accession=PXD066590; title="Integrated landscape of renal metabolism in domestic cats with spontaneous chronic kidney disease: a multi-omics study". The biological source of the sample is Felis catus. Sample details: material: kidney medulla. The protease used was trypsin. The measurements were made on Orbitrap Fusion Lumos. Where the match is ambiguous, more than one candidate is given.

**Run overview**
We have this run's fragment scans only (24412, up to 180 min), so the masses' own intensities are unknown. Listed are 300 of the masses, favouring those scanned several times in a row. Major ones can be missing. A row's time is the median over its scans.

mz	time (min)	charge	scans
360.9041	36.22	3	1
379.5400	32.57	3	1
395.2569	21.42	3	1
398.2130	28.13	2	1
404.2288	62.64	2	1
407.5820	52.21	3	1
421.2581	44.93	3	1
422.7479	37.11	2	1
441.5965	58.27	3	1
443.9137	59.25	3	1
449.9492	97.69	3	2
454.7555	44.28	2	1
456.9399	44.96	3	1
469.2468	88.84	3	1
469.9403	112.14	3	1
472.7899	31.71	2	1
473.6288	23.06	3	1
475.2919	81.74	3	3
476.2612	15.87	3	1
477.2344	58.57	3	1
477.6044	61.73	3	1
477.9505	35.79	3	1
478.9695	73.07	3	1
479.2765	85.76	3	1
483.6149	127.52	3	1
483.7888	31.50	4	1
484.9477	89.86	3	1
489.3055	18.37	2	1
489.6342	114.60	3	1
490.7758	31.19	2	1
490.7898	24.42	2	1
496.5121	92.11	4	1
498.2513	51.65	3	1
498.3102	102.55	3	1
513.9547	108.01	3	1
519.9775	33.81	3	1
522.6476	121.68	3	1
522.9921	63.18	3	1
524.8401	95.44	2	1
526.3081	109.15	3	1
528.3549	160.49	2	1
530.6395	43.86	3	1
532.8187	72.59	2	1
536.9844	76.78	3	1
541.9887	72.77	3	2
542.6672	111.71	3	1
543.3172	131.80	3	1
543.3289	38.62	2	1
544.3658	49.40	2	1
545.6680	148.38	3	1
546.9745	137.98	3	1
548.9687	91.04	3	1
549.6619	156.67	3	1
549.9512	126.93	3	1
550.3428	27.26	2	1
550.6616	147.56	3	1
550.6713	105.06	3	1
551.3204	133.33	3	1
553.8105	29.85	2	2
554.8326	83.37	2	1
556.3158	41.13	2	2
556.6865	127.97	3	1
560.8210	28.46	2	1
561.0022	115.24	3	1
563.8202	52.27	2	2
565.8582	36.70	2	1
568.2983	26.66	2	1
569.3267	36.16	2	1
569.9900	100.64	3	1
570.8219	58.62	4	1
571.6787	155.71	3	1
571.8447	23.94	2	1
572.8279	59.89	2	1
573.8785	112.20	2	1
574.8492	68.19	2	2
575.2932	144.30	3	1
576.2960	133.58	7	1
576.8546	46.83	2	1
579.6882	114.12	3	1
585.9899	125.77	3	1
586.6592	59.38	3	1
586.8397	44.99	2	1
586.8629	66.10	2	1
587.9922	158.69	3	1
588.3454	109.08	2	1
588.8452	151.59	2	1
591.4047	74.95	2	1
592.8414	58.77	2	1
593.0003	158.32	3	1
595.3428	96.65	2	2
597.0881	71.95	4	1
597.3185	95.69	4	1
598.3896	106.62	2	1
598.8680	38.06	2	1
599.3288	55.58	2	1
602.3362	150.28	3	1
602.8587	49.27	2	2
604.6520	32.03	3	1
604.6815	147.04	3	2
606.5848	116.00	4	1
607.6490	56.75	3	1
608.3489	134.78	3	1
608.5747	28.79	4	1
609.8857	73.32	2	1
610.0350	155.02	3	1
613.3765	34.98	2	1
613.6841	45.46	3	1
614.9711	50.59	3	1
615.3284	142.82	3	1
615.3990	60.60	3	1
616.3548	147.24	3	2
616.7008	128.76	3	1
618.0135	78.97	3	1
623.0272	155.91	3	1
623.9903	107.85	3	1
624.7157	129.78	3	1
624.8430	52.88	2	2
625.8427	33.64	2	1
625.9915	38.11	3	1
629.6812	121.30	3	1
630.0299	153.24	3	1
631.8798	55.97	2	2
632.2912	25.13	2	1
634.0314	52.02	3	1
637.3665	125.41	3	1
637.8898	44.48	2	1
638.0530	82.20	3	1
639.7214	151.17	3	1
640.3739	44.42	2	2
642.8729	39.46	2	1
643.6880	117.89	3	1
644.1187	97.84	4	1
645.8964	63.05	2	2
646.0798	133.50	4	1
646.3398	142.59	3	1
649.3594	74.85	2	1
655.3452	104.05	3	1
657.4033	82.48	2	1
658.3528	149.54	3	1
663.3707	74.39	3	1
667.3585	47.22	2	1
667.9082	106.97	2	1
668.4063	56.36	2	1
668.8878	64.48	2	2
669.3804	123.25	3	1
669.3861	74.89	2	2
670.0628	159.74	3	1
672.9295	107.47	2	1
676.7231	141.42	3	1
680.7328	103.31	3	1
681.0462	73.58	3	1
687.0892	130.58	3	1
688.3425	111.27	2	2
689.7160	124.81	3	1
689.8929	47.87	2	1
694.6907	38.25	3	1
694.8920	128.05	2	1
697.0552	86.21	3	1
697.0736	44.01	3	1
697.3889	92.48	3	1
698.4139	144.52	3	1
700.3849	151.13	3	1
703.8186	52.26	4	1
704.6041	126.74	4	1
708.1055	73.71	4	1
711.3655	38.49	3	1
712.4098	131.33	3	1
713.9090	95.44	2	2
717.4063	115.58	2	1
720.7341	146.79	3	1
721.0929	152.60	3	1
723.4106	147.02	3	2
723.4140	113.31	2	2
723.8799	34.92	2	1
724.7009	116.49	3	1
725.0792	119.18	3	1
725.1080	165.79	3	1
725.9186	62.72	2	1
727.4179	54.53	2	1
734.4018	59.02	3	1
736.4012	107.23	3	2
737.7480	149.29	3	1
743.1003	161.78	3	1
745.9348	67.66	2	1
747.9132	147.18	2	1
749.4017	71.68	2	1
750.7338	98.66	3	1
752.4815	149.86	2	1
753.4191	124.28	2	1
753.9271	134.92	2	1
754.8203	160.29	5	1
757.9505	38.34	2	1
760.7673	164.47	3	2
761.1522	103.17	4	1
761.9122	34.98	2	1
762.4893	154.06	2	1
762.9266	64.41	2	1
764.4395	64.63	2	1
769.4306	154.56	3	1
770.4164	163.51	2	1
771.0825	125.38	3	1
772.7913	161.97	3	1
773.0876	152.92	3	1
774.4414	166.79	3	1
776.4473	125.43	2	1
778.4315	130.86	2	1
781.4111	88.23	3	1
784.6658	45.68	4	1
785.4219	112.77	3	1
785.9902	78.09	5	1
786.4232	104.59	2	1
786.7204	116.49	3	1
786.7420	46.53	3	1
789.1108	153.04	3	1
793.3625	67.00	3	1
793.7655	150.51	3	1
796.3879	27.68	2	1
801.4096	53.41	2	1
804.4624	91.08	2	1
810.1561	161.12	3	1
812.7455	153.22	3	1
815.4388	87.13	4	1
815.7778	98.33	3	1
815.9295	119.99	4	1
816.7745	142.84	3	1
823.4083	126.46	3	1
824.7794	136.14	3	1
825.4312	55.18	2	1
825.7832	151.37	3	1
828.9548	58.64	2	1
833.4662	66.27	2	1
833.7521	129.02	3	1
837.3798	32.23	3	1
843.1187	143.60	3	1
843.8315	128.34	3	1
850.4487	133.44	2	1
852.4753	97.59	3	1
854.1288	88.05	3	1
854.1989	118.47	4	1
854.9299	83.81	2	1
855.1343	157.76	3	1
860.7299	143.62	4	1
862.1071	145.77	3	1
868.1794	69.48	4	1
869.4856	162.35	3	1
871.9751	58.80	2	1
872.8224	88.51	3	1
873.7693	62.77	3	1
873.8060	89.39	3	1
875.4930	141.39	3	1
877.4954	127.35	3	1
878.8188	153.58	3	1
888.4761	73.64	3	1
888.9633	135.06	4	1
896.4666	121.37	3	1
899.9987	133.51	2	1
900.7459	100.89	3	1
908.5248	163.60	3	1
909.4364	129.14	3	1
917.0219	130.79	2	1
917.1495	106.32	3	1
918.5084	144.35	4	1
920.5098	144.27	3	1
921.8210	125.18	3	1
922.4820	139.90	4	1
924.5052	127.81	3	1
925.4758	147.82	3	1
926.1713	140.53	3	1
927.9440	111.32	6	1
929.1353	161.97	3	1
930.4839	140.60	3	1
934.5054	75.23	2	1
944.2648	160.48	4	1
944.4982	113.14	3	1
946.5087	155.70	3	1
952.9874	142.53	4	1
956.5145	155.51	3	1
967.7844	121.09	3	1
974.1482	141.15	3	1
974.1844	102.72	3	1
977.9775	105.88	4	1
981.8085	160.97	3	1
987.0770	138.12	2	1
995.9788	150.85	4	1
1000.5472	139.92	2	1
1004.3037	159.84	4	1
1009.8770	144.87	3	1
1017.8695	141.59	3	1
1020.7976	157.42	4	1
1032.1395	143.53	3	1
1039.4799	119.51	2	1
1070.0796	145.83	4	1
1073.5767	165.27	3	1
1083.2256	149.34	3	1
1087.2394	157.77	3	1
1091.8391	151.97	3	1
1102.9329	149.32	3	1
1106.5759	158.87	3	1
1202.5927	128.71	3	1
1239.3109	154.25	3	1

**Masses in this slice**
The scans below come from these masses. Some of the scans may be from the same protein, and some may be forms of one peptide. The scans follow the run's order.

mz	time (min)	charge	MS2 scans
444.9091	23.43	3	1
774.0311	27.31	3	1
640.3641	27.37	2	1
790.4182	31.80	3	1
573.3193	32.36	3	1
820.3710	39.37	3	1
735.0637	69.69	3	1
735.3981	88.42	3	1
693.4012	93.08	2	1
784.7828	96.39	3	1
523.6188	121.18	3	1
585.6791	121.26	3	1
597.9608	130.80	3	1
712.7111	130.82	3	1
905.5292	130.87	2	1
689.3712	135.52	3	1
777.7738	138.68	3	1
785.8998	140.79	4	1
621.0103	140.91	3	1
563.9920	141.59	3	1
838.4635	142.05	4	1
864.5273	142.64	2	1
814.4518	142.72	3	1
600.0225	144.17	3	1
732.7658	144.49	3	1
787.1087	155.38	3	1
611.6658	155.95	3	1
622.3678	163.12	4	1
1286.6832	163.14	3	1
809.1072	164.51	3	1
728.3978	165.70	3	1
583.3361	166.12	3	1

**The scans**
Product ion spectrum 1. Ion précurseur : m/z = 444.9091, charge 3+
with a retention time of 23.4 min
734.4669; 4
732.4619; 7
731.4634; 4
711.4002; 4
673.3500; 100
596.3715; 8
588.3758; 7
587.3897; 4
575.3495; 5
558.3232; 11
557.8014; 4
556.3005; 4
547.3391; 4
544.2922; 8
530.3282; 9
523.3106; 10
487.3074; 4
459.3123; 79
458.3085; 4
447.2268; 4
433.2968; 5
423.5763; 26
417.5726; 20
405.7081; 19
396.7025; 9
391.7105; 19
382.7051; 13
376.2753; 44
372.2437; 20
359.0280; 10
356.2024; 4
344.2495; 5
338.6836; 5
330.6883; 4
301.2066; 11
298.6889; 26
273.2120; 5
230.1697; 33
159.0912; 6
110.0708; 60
Top candidate: (+229.16)-AAWDHM(+15.99)K(+229.16) [0.99]
Ions assigned: 376.2753: y1, 523.3106: y2, 330.6883: y3(2+), 301.2066: b1, 372.2437: b2, 558.3232: b3, 673.3500: b4, 405.7081: b5(2+), 459.3123: y2-CH4SO, 596.3715: y3-CH4SO, 298.6889: y3-CH4SO(2+), 711.4002: y4-CH4SO, 396.7025: b5-H2O(2+), 273.2120: a1, 344.2495: a2, 530.3282: a3, 423.5763: precursor-CH4SO(3+), 110.0708: imm(H), 159.0912: imm(W), 230.1697: tag ion

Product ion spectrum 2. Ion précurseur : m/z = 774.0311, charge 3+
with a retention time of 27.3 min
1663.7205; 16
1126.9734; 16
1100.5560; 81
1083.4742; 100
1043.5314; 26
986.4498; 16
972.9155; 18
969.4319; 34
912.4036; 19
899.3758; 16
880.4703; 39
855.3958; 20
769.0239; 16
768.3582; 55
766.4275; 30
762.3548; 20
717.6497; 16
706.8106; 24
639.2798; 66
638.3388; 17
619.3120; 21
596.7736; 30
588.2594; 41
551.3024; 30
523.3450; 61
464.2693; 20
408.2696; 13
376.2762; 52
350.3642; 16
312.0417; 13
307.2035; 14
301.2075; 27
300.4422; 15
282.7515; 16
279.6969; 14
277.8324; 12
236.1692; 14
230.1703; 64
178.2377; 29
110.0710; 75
Top candidate: (+229.16)-AYSSC(+57.02)GGGNHGYNNEFK(+229.16) [0.99]
Ions assigned: 376.2762: y1, 523.3450: y2, 766.4275: y4, 880.4703: y5, 1043.5314: y6, 1100.5560: y7, 619.3120: y8(2+), 301.2075: b1, 464.2693: b2, 551.3024: b3, 638.3388: b4, 855.3958: b6, 912.4036: b7, 969.4319: b8, 1083.4742: b9, 639.2798: b11(2+), 899.3758: b15(2+), 972.9155: b16(2+), 768.3582: precursor-NH3(3+), 110.0710: imm(H), 230.1703: tag ion

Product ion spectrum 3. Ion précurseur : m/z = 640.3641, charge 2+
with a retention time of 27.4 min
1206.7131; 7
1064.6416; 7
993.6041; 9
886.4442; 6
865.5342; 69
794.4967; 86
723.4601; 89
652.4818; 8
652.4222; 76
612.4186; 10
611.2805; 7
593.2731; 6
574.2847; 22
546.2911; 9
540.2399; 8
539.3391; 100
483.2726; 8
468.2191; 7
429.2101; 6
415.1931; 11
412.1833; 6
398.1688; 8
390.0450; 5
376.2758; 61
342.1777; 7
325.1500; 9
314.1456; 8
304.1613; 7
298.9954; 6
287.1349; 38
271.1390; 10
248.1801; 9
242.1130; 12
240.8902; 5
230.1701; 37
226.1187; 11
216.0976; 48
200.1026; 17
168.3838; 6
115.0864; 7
Top candidate: TNAQAAALYK(+229.16) [0.99]
Ions assigned: 376.2758: y1, 539.3391: y2, 652.4222: y3, 723.4601: y4, 794.4967: y5, 865.5342: y6, 216.0976: b2, 287.1349: b3, 415.1931: b4, 398.1688: b4-NH3, 468.2191: b5-H2O, 540.2399: b6-NH3, 611.2805: b7-NH3, 886.4442: b9-H2O, 200.1026: internal-AQ, 271.1390: internal-AQA, 314.1456: internal-NAQ, 342.1777: internal-AQAA, 230.1701: tag ion

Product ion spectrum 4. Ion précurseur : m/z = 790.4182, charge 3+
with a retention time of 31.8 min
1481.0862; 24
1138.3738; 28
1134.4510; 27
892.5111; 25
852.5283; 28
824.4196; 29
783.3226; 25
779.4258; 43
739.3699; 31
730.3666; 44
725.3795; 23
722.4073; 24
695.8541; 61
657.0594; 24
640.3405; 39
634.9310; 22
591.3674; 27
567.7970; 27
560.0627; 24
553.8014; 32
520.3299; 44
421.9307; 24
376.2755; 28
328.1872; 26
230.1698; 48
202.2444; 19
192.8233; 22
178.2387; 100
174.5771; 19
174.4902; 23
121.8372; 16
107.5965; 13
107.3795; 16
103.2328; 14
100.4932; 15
Top candidate: (+229.16)-K(+229.16)EEEC(+57.02)QQSLGMASGK(+229.16) [0.99]
Ions assigned: 376.2755: y1, 520.3299: y3, 591.3674: y4, 722.4073: y5, 779.4258: y6, 892.5111: y7, 567.7970: b5(2+), 695.8541: b7(2+), 739.3699: b8(2+), 824.4196: b10(2+), 730.3666: b8-H2O(2+), 230.1698: tag ion

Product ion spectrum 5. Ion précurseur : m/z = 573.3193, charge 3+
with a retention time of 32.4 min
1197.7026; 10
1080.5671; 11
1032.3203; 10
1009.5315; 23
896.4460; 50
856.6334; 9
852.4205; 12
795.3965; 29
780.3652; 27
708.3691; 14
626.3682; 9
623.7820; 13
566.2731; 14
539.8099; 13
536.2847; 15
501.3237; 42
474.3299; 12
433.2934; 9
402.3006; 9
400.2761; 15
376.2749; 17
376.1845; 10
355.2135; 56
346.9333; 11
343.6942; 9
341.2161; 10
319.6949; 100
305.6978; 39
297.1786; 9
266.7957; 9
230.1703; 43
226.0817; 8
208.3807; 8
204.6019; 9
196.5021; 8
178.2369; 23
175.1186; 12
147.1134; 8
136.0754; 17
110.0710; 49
Top candidate: (+229.16)-AVTHALTSATPYTR [0.99]
Ions assigned: 175.1186: y1, 536.2847: y4, 708.3691: y6, 795.3965: y7, 896.4460: y8, 1009.5315: y9, 1080.5671: y10, 400.2761: b2, 501.3237: b3, 319.6949: b4(2+), 355.2135: b5(2+), 110.0710: imm(H), 136.0754: imm(Y), 230.1703: tag ion

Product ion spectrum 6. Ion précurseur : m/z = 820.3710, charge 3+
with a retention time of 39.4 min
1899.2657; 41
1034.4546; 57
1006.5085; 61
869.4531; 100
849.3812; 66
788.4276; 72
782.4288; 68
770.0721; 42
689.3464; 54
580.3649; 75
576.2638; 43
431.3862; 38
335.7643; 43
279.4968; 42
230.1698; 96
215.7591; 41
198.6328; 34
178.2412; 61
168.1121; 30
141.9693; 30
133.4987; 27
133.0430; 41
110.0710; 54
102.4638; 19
Top candidate: (+229.16)-GEC(+57.02)LC(+57.02)GQC(+57.02)VC(+57.02)HSSDFGK(+229.16) [0.99]
Ions assigned: 580.3649: y3, 782.4288: y5, 869.4531: y6, 1006.5085: y7, 576.2638: b3, 689.3464: b4, 849.3812: b5, 1034.4546: b7, 110.0710: imm(H), 133.0430: imm(C(cam)), 230.1698: tag ion

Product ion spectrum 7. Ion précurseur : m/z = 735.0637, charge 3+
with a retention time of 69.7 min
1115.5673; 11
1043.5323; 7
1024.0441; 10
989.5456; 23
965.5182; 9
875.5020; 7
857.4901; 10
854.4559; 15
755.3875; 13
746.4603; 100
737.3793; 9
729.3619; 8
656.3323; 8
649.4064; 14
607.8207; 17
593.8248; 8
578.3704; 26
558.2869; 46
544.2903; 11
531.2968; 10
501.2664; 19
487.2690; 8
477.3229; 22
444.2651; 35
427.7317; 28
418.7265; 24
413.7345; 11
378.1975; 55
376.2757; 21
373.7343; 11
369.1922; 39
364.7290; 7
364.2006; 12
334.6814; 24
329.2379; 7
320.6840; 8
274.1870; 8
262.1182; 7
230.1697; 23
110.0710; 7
Top candidate: (+229.16)-VN(+0.98)SHSVFNVNEPATTK(+229.16) [0.99]
Ions assigned: 376.2757: y1, 477.3229: y2, 578.3704: y3, 649.4064: y4, 746.4603: y5, 373.7343: y5(2+), 875.5020: y6, 989.5456: y7, 329.2379: b1, 444.2651: b2, 531.2968: b3, 334.6814: b4(2+), 755.3875: b5, 378.1975: b5(2+), 854.4559: b6, 427.7317: b6(2+), 501.2664: b7(2+), 1115.5673: b8, 558.2869: b8(2+), 607.8207: b9(2+), 729.3619: b11(2+), 364.7290: y5-H2O(2+), 857.4901: y6-H2O, 737.3793: b5-H2O, 369.1922: b5-H2O(2+), 418.7265: b6-H2O(2+), 656.3323: b10-NH3(2+), 262.1182: internal-FN, 110.0710: imm(H), 230.1697: tag ion

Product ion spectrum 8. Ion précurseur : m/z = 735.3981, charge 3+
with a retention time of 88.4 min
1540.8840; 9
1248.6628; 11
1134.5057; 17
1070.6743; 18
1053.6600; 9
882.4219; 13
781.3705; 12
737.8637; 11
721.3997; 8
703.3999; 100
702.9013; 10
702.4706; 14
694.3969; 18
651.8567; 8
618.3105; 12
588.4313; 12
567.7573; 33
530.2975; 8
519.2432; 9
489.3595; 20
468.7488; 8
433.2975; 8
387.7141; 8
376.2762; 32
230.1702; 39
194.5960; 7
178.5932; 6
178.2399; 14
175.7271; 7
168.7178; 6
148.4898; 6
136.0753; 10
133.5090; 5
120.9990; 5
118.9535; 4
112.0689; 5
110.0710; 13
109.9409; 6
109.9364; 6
Top candidate: (+229.16)-EC(+57.02)VYTHDPTGLNVLK(+229.16) [0.99]
Ions assigned: 376.2762: y1, 489.3595: y2, 588.4313: y3, 702.4706: y4, 1070.6743: y8, 519.2432: b2, 618.3105: b3, 781.3705: b4, 882.4219: b5, 1134.5057: b7, 567.7573: b7(2+), 703.3999: y11-H2O(2+), 110.0710: imm(H), 136.0753: imm(Y), 230.1702: tag ion

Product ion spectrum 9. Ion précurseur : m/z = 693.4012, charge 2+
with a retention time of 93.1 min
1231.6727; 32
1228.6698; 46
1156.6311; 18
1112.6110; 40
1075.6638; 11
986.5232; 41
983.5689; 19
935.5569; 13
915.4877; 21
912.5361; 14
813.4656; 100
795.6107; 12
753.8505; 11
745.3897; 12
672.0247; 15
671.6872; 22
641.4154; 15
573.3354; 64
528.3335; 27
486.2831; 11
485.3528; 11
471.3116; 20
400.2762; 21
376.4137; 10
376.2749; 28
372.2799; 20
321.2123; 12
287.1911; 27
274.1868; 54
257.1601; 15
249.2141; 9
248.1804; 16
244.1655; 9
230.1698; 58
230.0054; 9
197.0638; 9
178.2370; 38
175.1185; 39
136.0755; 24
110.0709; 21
Top candidate: (+229.16)-GIAGLGDVAEVR [0.99]
Ions assigned: 175.1185: y1, 274.1868: y2, 573.3354: y5, 745.3897: y7, 915.4877: y9, 986.5232: y10, 287.1911: b1, 400.2762: b2, 471.3116: b3, 528.3335: b4, 641.4154: b5, 813.4656: b7, 912.5361: b8, 983.5689: b9, 1112.6110: b10, 257.1601: y2-NH3, 372.2799: a2, 230.1698: tag ion

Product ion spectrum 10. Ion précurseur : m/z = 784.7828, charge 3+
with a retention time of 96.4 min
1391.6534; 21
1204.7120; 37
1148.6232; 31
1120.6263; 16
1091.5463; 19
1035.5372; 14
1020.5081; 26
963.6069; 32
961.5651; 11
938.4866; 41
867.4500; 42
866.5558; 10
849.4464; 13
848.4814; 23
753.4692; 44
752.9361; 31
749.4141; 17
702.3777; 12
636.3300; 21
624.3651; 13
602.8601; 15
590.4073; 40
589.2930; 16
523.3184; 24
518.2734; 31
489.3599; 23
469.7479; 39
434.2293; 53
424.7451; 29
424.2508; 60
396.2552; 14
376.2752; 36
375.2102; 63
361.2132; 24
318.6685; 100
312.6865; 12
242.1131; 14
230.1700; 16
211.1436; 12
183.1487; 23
Top candidate: (+229.16)-GHVTQDAPIPGSPLYTIK(+229.16) [0.99]
Ions assigned: 376.2752: y1, 489.3599: y2, 590.4073: y3, 753.4692: y4, 866.5558: y5, 963.6069: y6, 1204.7120: y9, 602.8601: y9(2+), 424.2508: b2, 523.3184: b3, 624.3651: b4, 312.6865: b4(2+), 867.4500: b6, 434.2293: b6(2+), 938.4866: b7, 469.7479: b7(2+), 1035.5372: b8, 518.2734: b8(2+), 1148.6232: b9, 849.4464: b6-H2O, 396.2552: a2, 1120.6263: a9, 183.1487: internal-PI-CO, 211.1436: internal-PI, 242.1131: internal-PGS, 230.1700: tag ion

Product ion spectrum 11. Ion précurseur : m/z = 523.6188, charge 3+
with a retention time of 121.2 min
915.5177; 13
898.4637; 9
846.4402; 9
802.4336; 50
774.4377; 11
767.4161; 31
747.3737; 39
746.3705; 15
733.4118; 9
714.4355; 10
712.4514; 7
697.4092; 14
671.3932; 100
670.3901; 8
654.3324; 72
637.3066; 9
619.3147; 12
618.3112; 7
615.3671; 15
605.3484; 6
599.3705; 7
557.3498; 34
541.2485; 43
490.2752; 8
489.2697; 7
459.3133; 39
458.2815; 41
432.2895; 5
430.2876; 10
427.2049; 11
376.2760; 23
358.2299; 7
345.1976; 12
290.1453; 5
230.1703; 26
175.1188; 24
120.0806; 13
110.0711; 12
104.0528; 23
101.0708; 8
Top candidate: (+229.16)-DIVNMLLNHDR [0.99]
Ions assigned: 175.1188: y1, 290.1453: y2, 427.2049: y3, 541.2485: y4, 654.3324: y5, 767.4161: y6, 898.4637: y7, 345.1976: b1, 458.2815: b2, 557.3498: b3, 671.3932: b4, 802.4336: b5, 915.5177: b6, 637.3066: y5-NH3, 430.2876: a2, 774.4377: a5, 104.0528: imm(M), 110.0711: imm(H), 230.1703: tag ion

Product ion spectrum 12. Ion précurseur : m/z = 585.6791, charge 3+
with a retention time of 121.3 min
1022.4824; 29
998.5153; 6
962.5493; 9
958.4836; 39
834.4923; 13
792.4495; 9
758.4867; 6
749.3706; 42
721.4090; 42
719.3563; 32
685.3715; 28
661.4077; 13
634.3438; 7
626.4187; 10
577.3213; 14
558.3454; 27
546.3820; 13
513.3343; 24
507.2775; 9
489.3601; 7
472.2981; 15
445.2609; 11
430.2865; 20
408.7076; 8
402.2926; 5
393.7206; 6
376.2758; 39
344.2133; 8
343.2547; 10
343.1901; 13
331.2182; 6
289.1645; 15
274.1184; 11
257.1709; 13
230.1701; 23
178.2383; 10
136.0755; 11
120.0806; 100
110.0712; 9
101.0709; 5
Top candidate: (+229.16)-NYPDPLSIIHK(+229.16) [0.99]
Ions assigned: 376.2758: y1, 513.3343: y2, 257.1709: y2(2+), 626.4187: y3, 344.2133: b1, 507.2775: b2, 719.3563: b4, 998.5153: b7-H2O, 661.4077: internal-PLSIIH, 110.0712: imm(H), 136.0755: imm(Y), 230.1701: tag ion

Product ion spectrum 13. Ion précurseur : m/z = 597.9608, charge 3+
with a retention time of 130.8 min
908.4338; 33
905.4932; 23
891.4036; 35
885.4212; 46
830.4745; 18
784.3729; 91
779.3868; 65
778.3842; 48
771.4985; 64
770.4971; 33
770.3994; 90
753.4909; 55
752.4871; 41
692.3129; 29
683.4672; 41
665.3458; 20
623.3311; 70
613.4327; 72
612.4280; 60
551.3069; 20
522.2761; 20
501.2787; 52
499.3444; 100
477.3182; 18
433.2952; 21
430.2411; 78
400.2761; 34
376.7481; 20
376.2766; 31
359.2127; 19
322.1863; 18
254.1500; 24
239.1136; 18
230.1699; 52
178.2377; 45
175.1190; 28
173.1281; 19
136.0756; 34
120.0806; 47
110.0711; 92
Top candidate: (+229.16)-EYFDTHFGPFFR [0.99]
Ions assigned: 175.1190: y1, 322.1863: y2, 623.3311: y5, 770.3994: y6, 359.2127: b1, 522.2761: b2, 784.3729: b4, 885.4212: b5, 110.0711: imm(H), 120.0806: imm(F), 136.0756: imm(Y), 230.1699: tag ion

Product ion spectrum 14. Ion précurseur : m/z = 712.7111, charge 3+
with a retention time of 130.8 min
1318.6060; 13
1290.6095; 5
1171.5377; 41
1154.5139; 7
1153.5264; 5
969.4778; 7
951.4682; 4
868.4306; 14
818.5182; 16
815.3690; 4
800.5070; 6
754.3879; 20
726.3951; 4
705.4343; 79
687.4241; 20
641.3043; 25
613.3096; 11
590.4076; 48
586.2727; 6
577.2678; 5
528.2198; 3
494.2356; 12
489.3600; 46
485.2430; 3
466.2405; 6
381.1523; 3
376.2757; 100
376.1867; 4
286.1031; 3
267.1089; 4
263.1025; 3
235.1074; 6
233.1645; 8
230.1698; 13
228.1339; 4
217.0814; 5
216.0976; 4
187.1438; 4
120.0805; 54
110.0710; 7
Top candidate: LNEHFLNTSDFLDTIK(+229.16) [0.99]
Ions assigned: 376.2757: y1, 489.3600: y2, 590.4076: y3, 705.4343: y4, 818.5182: y5, 228.1339: b2, 494.2356: b4, 641.3043: b5, 754.3879: b6, 868.4306: b7, 969.4778: b8, 485.2430: b8(2+), 1171.5377: b10, 586.2727: b10(2+), 1318.6060: b11, 687.4241: y4-H2O, 800.5070: y5-H2O, 951.4682: b8-H2O, 1153.5264: b10-H2O, 1154.5139: b10-NH3, 577.2678: b10-H2O(2+), 466.2405: a4, 613.3096: a5, 726.3951: a6, 1290.6095: a11, 216.0976: internal-NT, 217.0814: internal-DT, 235.1074: internal-DF-CO, 263.1025: internal-DF, 267.1089: internal-EH, 376.1867: internal-DFL, 381.1523: internal-NEH, 528.2198: internal-NEHF, 110.0710: imm(H), 120.0805: imm(F), 230.1698: tag ion

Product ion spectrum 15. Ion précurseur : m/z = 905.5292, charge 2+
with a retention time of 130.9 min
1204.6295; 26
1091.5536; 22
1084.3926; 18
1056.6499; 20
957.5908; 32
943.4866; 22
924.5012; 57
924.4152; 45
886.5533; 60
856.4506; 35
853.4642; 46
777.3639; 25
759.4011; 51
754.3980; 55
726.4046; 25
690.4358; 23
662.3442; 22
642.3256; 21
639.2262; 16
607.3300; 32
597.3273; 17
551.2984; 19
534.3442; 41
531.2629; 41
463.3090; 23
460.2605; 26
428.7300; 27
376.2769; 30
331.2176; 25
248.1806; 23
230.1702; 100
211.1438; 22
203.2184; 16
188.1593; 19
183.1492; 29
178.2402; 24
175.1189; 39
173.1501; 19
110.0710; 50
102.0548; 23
Top candidate: (+229.16)-TEFFVAPVGVASK(+229.16) [0.99]
Ions assigned: 376.2769: y1, 463.3090: y2, 534.3442: y3, 690.4358: y5, 886.5533: y7, 957.5908: y8, 1056.6499: y9, 331.2176: b1, 460.2605: b2, 607.3300: b3, 754.3980: b4, 853.4642: b5, 924.5012: b6, 726.4046: a4, 102.0548: imm(E), 230.1702: tag ion

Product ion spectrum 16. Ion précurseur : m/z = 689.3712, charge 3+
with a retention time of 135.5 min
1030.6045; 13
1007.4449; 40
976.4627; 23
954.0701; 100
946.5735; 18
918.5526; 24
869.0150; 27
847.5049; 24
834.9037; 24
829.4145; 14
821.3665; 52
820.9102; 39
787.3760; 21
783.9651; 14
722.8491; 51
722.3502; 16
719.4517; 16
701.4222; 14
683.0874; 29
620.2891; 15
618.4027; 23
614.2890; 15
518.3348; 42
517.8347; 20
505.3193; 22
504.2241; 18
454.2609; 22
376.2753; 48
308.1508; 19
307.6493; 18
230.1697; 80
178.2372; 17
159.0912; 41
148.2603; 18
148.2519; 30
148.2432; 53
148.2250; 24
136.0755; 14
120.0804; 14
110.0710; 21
Top candidate: (+229.16)-GSMDSNWIVGATLEK(+229.16) [0.99]
Ions assigned: 376.2753: y1, 505.3193: y2, 618.4027: y3, 719.4517: y4, 847.5049: y6, 946.5735: y7, 620.2891: b4, 821.3665: b6, 1007.4449: b7, 159.0912: imm(W), 230.1697: tag ion

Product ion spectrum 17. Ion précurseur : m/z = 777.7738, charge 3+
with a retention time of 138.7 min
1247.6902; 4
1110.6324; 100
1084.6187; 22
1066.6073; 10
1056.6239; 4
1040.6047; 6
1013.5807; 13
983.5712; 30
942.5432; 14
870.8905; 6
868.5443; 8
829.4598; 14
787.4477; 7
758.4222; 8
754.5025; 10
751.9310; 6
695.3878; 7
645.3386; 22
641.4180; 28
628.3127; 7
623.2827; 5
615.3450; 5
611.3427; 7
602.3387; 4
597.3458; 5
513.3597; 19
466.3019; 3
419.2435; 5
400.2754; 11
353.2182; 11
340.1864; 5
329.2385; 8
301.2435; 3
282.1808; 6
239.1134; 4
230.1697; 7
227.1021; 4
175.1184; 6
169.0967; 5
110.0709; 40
Top candidate: (+229.16)-VAIQLNDTHPALAIPELMR [0.99]
Ions assigned: 175.1184: y1, 419.2435: y3, 645.3386: y5, 758.4222: y6, 829.4598: y7, 942.5432: y8, 1013.5807: y9, 1110.6324: y10, 1247.6902: y11, 329.2385: b1, 400.2754: b2, 513.3597: b3, 641.4180: b4, 754.5025: b5, 868.5443: b6, 983.5712: b7, 1084.6187: b8, 611.3427: b9(2+), 695.3878: b11(2+), 751.9310: b12(2+), 787.4477: b13(2+), 628.3127: y5-NH3, 615.3450: y11-H2O(2+), 1066.6073: b8-H2O, 602.3387: b9-H2O(2+), 301.2435: a1, 1056.6239: a8, 169.0967: internal-PA, 227.1021: internal-PE, 239.1134: internal-TH, 282.1808: internal-PAL, 340.1864: internal-IPE, 353.2182: internal-PALA, 466.3019: internal-PALAI, 110.0709: imm(H), 230.1697: tag ion

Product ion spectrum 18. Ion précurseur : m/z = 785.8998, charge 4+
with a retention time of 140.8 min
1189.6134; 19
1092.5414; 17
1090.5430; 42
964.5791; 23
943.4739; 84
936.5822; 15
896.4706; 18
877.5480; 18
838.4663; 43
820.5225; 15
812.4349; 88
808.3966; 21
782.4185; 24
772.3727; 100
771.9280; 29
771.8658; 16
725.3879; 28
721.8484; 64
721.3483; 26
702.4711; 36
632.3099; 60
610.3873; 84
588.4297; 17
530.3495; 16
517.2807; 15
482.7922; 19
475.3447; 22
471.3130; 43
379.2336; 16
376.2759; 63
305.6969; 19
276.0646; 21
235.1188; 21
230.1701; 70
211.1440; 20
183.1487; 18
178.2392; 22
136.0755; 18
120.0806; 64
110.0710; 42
Top candidate: (+229.16)-IQPEDMFVC(+57.02)DINEQDISGPLPHK(+229.16) [0.99]
Ions assigned: 376.2759: y1, 610.3873: y3, 305.6969: y3(2+), 820.5225: y5, 877.5480: y6, 964.5791: y7, 482.7922: y7(2+), 782.4185: y12(2+), 896.4706: y14(2+), 471.3130: b2, 812.4349: b5, 943.4739: b6, 1090.5430: b7, 1189.6134: b8, 183.1487: internal-PL-CO, 211.1440: internal-PL, 235.1188: internal-PH, 276.0646: internal-C(+57.02)D, 110.0710: imm(H), 120.0806: imm(F), 230.1701: tag ion

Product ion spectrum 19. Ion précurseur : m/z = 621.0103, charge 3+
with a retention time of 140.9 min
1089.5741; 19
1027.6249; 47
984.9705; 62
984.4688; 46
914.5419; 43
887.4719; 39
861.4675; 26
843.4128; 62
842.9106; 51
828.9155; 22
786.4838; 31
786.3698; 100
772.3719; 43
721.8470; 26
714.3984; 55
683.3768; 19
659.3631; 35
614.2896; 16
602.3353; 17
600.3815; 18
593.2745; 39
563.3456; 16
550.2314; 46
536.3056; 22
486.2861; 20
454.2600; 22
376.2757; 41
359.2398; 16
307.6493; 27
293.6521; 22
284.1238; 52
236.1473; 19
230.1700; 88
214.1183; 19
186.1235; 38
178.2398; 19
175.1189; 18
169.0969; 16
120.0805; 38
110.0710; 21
Top candidate: (+229.16)-QQIDFLDIYHALR [0.99]
Ions assigned: 175.1189: y1, 359.2398: y3, 659.3631: y5, 887.4719: y7, 486.2861: b2, 714.3984: b4, 861.4675: b5, 1089.5741: b7, 110.0710: imm(H), 120.0805: imm(F), 230.1700: tag ion

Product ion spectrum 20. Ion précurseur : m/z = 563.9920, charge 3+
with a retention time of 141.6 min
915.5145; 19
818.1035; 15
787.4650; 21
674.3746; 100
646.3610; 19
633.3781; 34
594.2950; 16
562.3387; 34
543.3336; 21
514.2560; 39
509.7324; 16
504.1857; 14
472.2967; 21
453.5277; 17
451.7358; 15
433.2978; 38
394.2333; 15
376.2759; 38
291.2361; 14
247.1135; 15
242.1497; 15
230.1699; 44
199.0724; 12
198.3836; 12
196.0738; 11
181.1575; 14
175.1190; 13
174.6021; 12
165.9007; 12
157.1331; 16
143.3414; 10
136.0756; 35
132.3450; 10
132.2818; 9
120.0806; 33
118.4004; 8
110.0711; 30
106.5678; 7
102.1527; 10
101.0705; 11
Top candidate: (+229.16)-LEAMLQAAAEGK(+229.16) [0.99]
Ions assigned: 376.2759: y1, 433.2978: y2, 562.3387: y3, 633.3781: y4, 472.2967: b2, 543.3336: b3, 674.3746: b4, 787.4650: b5, 915.5145: b6, 101.0705: imm(Q), 230.1699: tag ion

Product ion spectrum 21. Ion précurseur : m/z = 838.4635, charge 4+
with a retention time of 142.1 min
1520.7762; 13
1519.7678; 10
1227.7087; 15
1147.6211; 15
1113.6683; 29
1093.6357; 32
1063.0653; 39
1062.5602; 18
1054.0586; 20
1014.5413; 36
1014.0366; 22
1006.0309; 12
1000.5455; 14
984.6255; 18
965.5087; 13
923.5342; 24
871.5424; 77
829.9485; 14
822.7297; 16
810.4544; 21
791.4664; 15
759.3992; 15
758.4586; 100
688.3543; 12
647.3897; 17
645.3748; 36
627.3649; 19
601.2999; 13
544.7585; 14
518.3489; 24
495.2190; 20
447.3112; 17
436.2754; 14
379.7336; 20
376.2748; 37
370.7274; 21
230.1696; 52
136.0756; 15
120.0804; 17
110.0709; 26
Top candidate: (+229.16)-GTVGTLLLENPPGQN(+0.98)GLTHQGLLYEAAK(+229.16) [0.90]
Ions assigned: 376.2748: y1, 447.3112: y2, 518.3489: y3, 647.3897: y4, 810.4544: y5, 923.5342: y6, 1093.6357: y8, 965.5087: y16(2+), 1014.0366: y17(2+), 1062.5602: y18(2+), 645.3748: b5, 758.4586: b6, 871.5424: b7, 984.6255: b8, 1113.6683: b9, 1227.7087: b10, 1054.0586: y18-NH3(2+), 627.3649: b5-H2O, 495.2190: internal-PPGQN(+0.98), 110.0709: imm(H), 136.0756: imm(Y), 230.1696: tag ion, 1014.5413: y17(2+) iso1, 1063.0653: y18(2+) iso1

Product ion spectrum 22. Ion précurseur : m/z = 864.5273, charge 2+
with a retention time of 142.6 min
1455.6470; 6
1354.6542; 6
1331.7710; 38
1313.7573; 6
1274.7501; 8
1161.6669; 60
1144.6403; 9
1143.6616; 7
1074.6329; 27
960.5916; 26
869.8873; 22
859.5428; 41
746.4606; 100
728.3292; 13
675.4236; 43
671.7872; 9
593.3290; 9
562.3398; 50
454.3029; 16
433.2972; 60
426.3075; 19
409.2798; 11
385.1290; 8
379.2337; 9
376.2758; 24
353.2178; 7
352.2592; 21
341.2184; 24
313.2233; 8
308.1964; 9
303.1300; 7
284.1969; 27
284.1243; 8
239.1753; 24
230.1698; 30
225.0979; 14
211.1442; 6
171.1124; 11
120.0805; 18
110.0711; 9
Top candidate: LGLLGLSNTIALEGK(+229.16) [0.99]
Ions assigned: 376.2758: y1, 433.2972: y2, 562.3398: y3, 675.4236: y4, 746.4606: y5, 859.5428: y6, 960.5916: y7, 1074.6329: y8, 1161.6669: y9, 1274.7501: y10, 1331.7710: y11, 171.1124: b2, 284.1969: b3, 454.3029: b5, 1143.6616: y9-H2O, 1144.6403: y9-NH3, 1313.7573: y11-H2O, 426.3075: a5, 303.1300: internal-SNT, 341.2184: internal-GLLG, 230.1698: tag ion

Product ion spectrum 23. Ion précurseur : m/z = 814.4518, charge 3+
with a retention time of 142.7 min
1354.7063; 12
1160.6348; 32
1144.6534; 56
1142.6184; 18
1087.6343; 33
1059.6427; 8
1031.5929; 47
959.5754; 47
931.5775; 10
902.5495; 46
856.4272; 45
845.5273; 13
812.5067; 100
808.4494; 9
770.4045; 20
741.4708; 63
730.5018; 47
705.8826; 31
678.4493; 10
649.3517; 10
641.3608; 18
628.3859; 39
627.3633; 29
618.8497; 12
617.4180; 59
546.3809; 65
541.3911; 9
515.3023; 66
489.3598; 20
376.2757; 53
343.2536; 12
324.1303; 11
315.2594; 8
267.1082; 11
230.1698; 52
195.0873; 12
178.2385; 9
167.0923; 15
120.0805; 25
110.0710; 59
Top candidate: (+229.16)-IGDLLAFQGHEEGDLAGLK(+229.16) [0.99]
Ions assigned: 376.2757: y1, 489.3598: y2, 546.3809: y3, 617.4180: y4, 730.5018: y5, 845.5273: y6, 902.5495: y7, 1031.5929: y8, 1160.6348: y9, 649.3517: y10(2+), 1354.7063: y11, 343.2536: b1, 515.3023: b3, 628.3859: b4, 741.4708: b5, 812.5067: b6, 959.5754: b7, 1087.6343: b8, 1144.6534: b9, 641.3608: b10(2+), 705.8826: b11(2+), 770.4045: b12(2+), 856.4272: b14(2+), 1142.6184: y9-H2O, 315.2594: a1, 931.5775: a7, 1059.6427: a8, 808.4494: precursor-H2O(3+), 167.0923: internal-GH-CO, 195.0873: internal-GH, 267.1082: internal-HE, 324.1303: internal-GHE, 110.0710: imm(H), 120.0805: imm(F), 230.1698: tag ion

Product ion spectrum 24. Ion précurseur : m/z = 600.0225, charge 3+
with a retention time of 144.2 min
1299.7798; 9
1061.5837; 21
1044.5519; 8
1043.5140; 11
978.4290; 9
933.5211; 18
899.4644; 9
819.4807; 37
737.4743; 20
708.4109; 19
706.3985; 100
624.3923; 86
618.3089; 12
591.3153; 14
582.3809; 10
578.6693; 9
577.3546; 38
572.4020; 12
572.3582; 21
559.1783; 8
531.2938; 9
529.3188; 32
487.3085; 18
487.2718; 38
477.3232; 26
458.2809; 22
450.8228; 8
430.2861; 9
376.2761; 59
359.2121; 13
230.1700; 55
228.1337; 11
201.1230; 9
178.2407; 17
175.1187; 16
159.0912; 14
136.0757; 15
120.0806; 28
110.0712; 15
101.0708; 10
Top candidate: (+229.16)-TFVEINQIFTK(+229.16) [0.98]
Ions assigned: 376.2761: y1, 477.3232: y2, 624.3923: y3, 737.4743: y4, 577.3546: b3, 706.3985: b4, 819.4807: b5, 933.5211: b6, 1061.5837: b7, 1044.5519: b7-NH3, 228.1337: internal-IN, 101.0708: imm(Q), 120.0806: imm(F), 230.1700: tag ion

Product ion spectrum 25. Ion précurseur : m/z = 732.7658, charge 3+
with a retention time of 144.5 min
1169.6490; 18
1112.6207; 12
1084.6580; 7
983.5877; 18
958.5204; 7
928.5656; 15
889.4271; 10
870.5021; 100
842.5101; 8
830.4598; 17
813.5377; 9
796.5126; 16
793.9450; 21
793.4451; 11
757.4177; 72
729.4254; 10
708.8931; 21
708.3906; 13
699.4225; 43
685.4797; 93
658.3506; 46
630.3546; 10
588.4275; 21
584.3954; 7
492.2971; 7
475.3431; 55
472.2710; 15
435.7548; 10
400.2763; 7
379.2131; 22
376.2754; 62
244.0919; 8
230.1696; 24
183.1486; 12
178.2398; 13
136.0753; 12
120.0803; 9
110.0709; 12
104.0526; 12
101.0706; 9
Top candidate: (+229.16)-AGNWVLIEGVDQPIVK(+229.16) [0.99]
Ions assigned: 376.2754: y1, 475.3431: y2, 588.4275: y3, 685.4797: y4, 813.5377: y5, 928.5656: y6, 1084.6580: y8, 472.2710: b3, 658.3506: b4, 757.4177: b5, 870.5021: b6, 983.5877: b7, 1112.6207: b8, 1169.6490: b9, 796.5126: y5-NH3, 630.3546: a4, 729.4254: a5, 842.5101: a6, 244.0919: internal-DQ, 101.0706: imm(Q), 230.1696: tag ion

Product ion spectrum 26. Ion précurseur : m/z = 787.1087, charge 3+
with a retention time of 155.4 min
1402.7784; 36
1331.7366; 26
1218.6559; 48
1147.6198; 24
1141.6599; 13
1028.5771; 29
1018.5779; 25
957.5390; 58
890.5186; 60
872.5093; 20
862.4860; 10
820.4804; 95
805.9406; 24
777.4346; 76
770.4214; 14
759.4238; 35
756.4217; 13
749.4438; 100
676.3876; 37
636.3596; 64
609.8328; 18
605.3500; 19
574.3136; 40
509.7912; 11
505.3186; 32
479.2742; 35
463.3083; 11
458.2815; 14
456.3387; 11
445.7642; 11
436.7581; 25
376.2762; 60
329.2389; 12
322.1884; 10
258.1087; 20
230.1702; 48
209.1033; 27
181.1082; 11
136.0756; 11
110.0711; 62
Top candidate: (+229.16)-VEFATLQEALAHALMEK(+229.16) [0.99]
Ions assigned: 376.2762: y1, 505.3186: y2, 636.3596: y3, 749.4438: y4, 820.4804: y5, 957.5390: y6, 479.2742: y6(2+), 1028.5771: y7, 1141.6599: y8, 329.2389: b1, 458.2815: b2, 605.3500: b3, 676.3876: b4, 777.4346: b5, 890.5186: b6, 1018.5779: b7, 1147.6198: b8, 1218.6559: b9, 1331.7366: b10, 1402.7784: b11, 770.4214: b12(2+), 805.9406: b13(2+), 862.4860: b14(2+), 759.4238: b5-H2O, 872.5093: b6-H2O, 181.1082: internal-AH-CO, 209.1033: internal-AH, 258.1087: internal-QE, 322.1884: internal-LAH, 110.0711: imm(H), 230.1702: tag ion

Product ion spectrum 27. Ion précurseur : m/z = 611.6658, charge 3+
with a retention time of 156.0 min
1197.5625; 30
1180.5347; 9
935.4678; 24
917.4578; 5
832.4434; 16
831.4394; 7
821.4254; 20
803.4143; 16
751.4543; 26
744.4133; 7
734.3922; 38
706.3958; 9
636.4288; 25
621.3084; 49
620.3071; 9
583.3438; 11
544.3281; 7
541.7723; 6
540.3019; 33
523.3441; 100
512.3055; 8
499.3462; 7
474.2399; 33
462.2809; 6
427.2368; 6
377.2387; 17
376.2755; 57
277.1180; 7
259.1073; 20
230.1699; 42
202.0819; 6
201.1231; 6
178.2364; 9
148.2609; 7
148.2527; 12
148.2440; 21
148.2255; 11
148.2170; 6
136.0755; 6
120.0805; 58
Top candidate: (+229.16)-EDFLSNFDIFK(+229.16) [0.99]
Ions assigned: 376.2755: y1, 523.3441: y2, 636.4288: y3, 751.4543: y4, 474.2399: b2, 621.3084: b3, 734.3922: b4, 821.4254: b5, 935.4678: b6, 1197.5625: b8, 803.4143: b5-H2O, 917.4578: b6-H2O, 1180.5347: b8-NH3, 706.3958: a4, 201.1231: internal-LS, 202.0819: internal-SN, 120.0805: imm(F), 230.1699: tag ion

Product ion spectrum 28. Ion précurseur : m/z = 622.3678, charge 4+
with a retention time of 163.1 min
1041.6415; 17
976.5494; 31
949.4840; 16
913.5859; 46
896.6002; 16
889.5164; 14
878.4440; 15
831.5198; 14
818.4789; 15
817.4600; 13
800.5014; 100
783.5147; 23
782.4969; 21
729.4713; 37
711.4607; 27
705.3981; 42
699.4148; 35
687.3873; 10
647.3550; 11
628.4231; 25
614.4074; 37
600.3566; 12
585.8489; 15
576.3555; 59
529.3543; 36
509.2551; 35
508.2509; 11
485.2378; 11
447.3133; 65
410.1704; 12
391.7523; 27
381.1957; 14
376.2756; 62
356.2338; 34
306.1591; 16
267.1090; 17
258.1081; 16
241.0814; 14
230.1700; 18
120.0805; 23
Top candidate: (+229.16)-VLSVTAIQENLISALEEAK(+229.16) [0.99]
Ions assigned: 376.2756: y1, 447.3133: y2, 576.3555: y3, 705.3981: y4, 818.4789: y5, 889.5164: y6, 976.5494: y7, 529.3543: b3, 628.4231: b4, 729.4713: b5, 800.5014: b6, 913.5859: b7, 1041.6415: b8, 687.3873: y4-H2O, 711.4607: b5-H2O, 782.4969: b6-H2O, 258.1081: internal-QE, 485.2378: internal-IQEN, 230.1700: tag ion

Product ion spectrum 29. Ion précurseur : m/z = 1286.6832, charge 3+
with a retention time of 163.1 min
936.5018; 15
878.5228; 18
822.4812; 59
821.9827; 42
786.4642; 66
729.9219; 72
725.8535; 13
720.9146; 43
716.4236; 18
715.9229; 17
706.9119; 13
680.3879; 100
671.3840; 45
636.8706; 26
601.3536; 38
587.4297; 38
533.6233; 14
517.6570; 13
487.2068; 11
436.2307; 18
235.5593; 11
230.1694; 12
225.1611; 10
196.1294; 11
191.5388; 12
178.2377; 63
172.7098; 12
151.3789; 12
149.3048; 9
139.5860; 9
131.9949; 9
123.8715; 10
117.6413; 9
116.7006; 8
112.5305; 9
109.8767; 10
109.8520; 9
Top candidate: (+229.16)-K(+229.16)PPTFGDASVIALELLNSGYEFDEGSIIFNR [0.90]
Ions assigned: 436.2307: y3, 587.4297: b1, 601.3536: b7(2+), 636.8706: b8(2+), 680.3879: b9(2+), 729.9219: b10(2+), 786.4642: b11(2+), 821.9827: b12(2+), 878.5228: b13(2+), 671.3840: b9-H2O(2+), 720.9146: b10-H2O(2+), 230.1694: tag ion, 822.4812: b12(2+) iso1

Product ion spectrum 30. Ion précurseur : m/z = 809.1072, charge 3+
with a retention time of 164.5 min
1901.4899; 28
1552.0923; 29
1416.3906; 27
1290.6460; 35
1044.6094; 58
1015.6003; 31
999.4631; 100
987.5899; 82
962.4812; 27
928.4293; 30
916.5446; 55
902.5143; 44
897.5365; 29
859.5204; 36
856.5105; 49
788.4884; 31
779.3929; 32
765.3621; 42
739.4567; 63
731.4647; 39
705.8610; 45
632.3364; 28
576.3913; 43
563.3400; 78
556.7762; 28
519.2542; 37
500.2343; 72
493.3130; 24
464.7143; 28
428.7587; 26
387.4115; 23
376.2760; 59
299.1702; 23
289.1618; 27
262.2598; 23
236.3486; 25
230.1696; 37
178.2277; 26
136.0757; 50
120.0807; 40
Top candidate: (+229.16)-N(+0.98)YQEYALANIIYYSLK(+229.16) [0.75]; or (+229.16)-NYQ(+0.98)EYALANIIYYSLK(+229.16) [0.20]
Too few site-determining ions to place the modification firmly.
Ions assigned (top candidate): 376.2760: y1, 576.3913: y3, 739.4567: y4, 902.5143: y5, 1015.6003: y6, 765.3621: b4, 928.4293: b5, 999.4631: b6, 299.1702: internal-LAN, 136.0757: imm(Y), 230.1696: tag ion

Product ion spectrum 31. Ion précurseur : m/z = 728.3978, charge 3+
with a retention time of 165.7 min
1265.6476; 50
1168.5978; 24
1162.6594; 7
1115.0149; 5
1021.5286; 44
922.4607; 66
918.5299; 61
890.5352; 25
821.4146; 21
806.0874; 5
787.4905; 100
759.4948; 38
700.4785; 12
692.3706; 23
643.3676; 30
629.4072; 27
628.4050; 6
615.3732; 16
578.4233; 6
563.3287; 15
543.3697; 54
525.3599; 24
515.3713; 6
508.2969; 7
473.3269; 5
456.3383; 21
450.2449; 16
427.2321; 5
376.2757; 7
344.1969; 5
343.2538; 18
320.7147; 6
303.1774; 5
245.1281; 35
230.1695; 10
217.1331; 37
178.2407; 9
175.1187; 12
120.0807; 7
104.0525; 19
Top candidate: (+229.16)-LLSPFMPFVTEELFQR [0.99]
Ions assigned: 175.1187: y1, 303.1774: y2, 450.2449: y3, 563.3287: y4, 692.3706: y5, 821.4146: y6, 922.4607: y7, 1021.5286: y8, 1168.5978: y9, 1265.6476: y10, 343.2538: b1, 456.3383: b2, 543.3697: b3, 787.4905: b5, 918.5299: b6, 1162.6594: b8, 525.3599: b3-H2O, 515.3713: a3, 759.4948: a5, 890.5352: a6, 217.1331: internal-PF-CO, 245.1281: internal-PF, 344.1969: internal-PFV, 104.0525: imm(M), 120.0807: imm(F), 230.1695: tag ion

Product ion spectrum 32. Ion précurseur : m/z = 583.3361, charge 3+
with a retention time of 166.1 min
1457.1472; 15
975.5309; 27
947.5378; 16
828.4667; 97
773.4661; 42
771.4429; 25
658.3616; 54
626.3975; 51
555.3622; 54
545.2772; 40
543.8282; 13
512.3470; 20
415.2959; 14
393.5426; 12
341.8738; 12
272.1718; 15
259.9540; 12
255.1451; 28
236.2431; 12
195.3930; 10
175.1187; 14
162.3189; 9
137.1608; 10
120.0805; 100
Top candidate: (+229.16)-EEGILGFFAGLIPR [0.99]
Ions assigned: 175.1187: y1, 272.1718: y2, 555.3622: y5, 626.3975: y6, 773.4661: y7, 545.2772: b3, 658.3616: b4, 771.4429: b5, 828.4667: b6, 975.5309: b7, 255.1451: y2-NH3, 947.5378: a7, 120.0805: imm(F)

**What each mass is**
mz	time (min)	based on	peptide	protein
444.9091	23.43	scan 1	(+229.16)-AAWDHM(+15.99)K(+229.16)	HSD17B4
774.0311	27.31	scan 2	(+229.16)-AYSSC(+57.02)GGGNHGYNNEFK(+229.16)	ENPP3
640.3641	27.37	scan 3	TNAQAAALYK(+229.16)	CAPG
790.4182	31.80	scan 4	(+229.16)-K(+229.16)EEEC(+57.02)QQSLGMASGK(+229.16)	NUMA1
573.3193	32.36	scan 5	(+229.16)-AVTHALTSATPYTR	BDH1
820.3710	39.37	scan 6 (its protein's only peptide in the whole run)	(+229.16)-GEC(+57.02)LC(+57.02)GQC(+57.02)VC(+57.02)HSSDFGK(+229.16)	Integrin beta (A0ABI7XGG0) (rests on one peptide)
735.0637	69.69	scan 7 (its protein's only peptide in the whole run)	(+229.16)-VN(+0.98)SHSVFNVNEPATTK(+229.16)	GNPAT (rests on one peptide)
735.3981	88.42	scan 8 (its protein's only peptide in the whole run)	(+229.16)-EC(+57.02)VYTHDPTGLNVLK(+229.16)	STAB1 (rests on one peptide)
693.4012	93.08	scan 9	(+229.16)-GIAGLGDVAEVR	PYGL
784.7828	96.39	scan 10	(+229.16)-GHVTQDAPIPGSPLYTIK(+229.16)	EFTUD2
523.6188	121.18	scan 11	(+229.16)-DIVNMLLNHDR	PYGL
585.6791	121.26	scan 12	(+229.16)-NYPDPLSIIHK(+229.16)	IARS1
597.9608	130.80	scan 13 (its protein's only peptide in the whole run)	(+229.16)-EYFDTHFGPFFR	NPC1 (rests on one peptide)
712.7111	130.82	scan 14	LNEHFLNTSDFLDTIK(+229.16)	IDH2
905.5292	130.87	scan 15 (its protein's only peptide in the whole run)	(+229.16)-TEFFVAPVGVASK(+229.16)	LAD1 (rests on one peptide)
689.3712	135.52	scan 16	(+229.16)-GSMDSNWIVGATLEK(+229.16)	TOMM40
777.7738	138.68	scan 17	(+229.16)-VAIQLNDTHPALAIPELMR	PYGL
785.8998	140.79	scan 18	(+229.16)-IQPEDMFVC(+57.02)DINEQDISGPLPHK(+229.16)	APIP
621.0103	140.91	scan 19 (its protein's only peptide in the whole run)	(+229.16)-QQIDFLDIYHALR	LETMD1 (rests on one peptide)
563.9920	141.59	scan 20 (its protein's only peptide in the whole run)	(+229.16)-LEAMLQAAAEGK(+229.16)	BICC1 (rests on one peptide)
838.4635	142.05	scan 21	(+229.16)-GTVGTLLLENPPGQN(+0.98)GLTHQGLLYEAAK(+229.16)	IARS1
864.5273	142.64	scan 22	LGLLGLSNTIALEGK(+229.16)	HSD17B4
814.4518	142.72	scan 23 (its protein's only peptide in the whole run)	(+229.16)-IGDLLAFQGHEEGDLAGLK(+229.16)	SLC3A2 (rests on one peptide)
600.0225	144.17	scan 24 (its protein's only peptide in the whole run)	(+229.16)-TFVEINQIFTK(+229.16)	SLC2A5 (rests on one peptide)
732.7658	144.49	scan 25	(+229.16)-AGNWVLIEGVDQPIVK(+229.16)	EFTUD2
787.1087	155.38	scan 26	(+229.16)-VEFATLQEALAHALMEK(+229.16)	NUMA1
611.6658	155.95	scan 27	(+229.16)-EDFLSNFDIFK(+229.16)	SLC5A8
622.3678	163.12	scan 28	(+229.16)-VLSVTAIQENLISALEEAK(+229.16)	GART
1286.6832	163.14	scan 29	(+229.16)-K(+229.16)PPTFGDASVIALELLNSGYEFDEGSIIFNR	ATP5F1C
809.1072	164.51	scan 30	(+229.16)-N(+0.98)YQEYALANIIYYSLK(+229.16) (site uncertain)	ATP5F1C
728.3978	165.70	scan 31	(+229.16)-LLSPFMPFVTEELFQR	VARS1
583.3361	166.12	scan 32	(+229.16)-EEGILGFFAGLIPR	MTCH2

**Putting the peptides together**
- Scans 1 and 22: 2 peptides of Ketoreductase domain-containing protein (HSD17B4, A0ABI7YJ45). These scans cover residues 133-139 and 169-183 of its 712 residues.
- Scans 4 and 26: 2 peptides of Nuclear mitotic apparatus protein 1 N-terminal hook domain-containing protein (NUMA1, A0ABI8A9V2). These scans cover residues 1042-1058 and 1096-1110 of its 2124 residues.
- Scans 9, 11 and 17: 3 peptides of Alpha-1,4 glucan phosphorylase (PYGL, A0ABI7VWS2). These scans cover residues 18-29, 364-382 and 791-801 of its 873 residues.
- Scans 10 and 25: 2 peptides of 116 kDa U5 small nuclear ribonucleoprotein component (EFTUD2, A0ABI7WSW4). These scans cover residues 555-570 and 864-881 of its 981 residues.
- Scans 12 and 21: 2 peptides of isoleucine--tRNA ligase (IARS1, A0ABI7X2A0). These scans cover residues 647-657 and 1229-1256 of its 1302 residues.
- Scans 29 and 30: 2 peptides of ATP synthase subunit gamma (ATP5F1C, A0ABI7YGW2). These scans cover residues 159-189 and 228-243 of its 298 residues.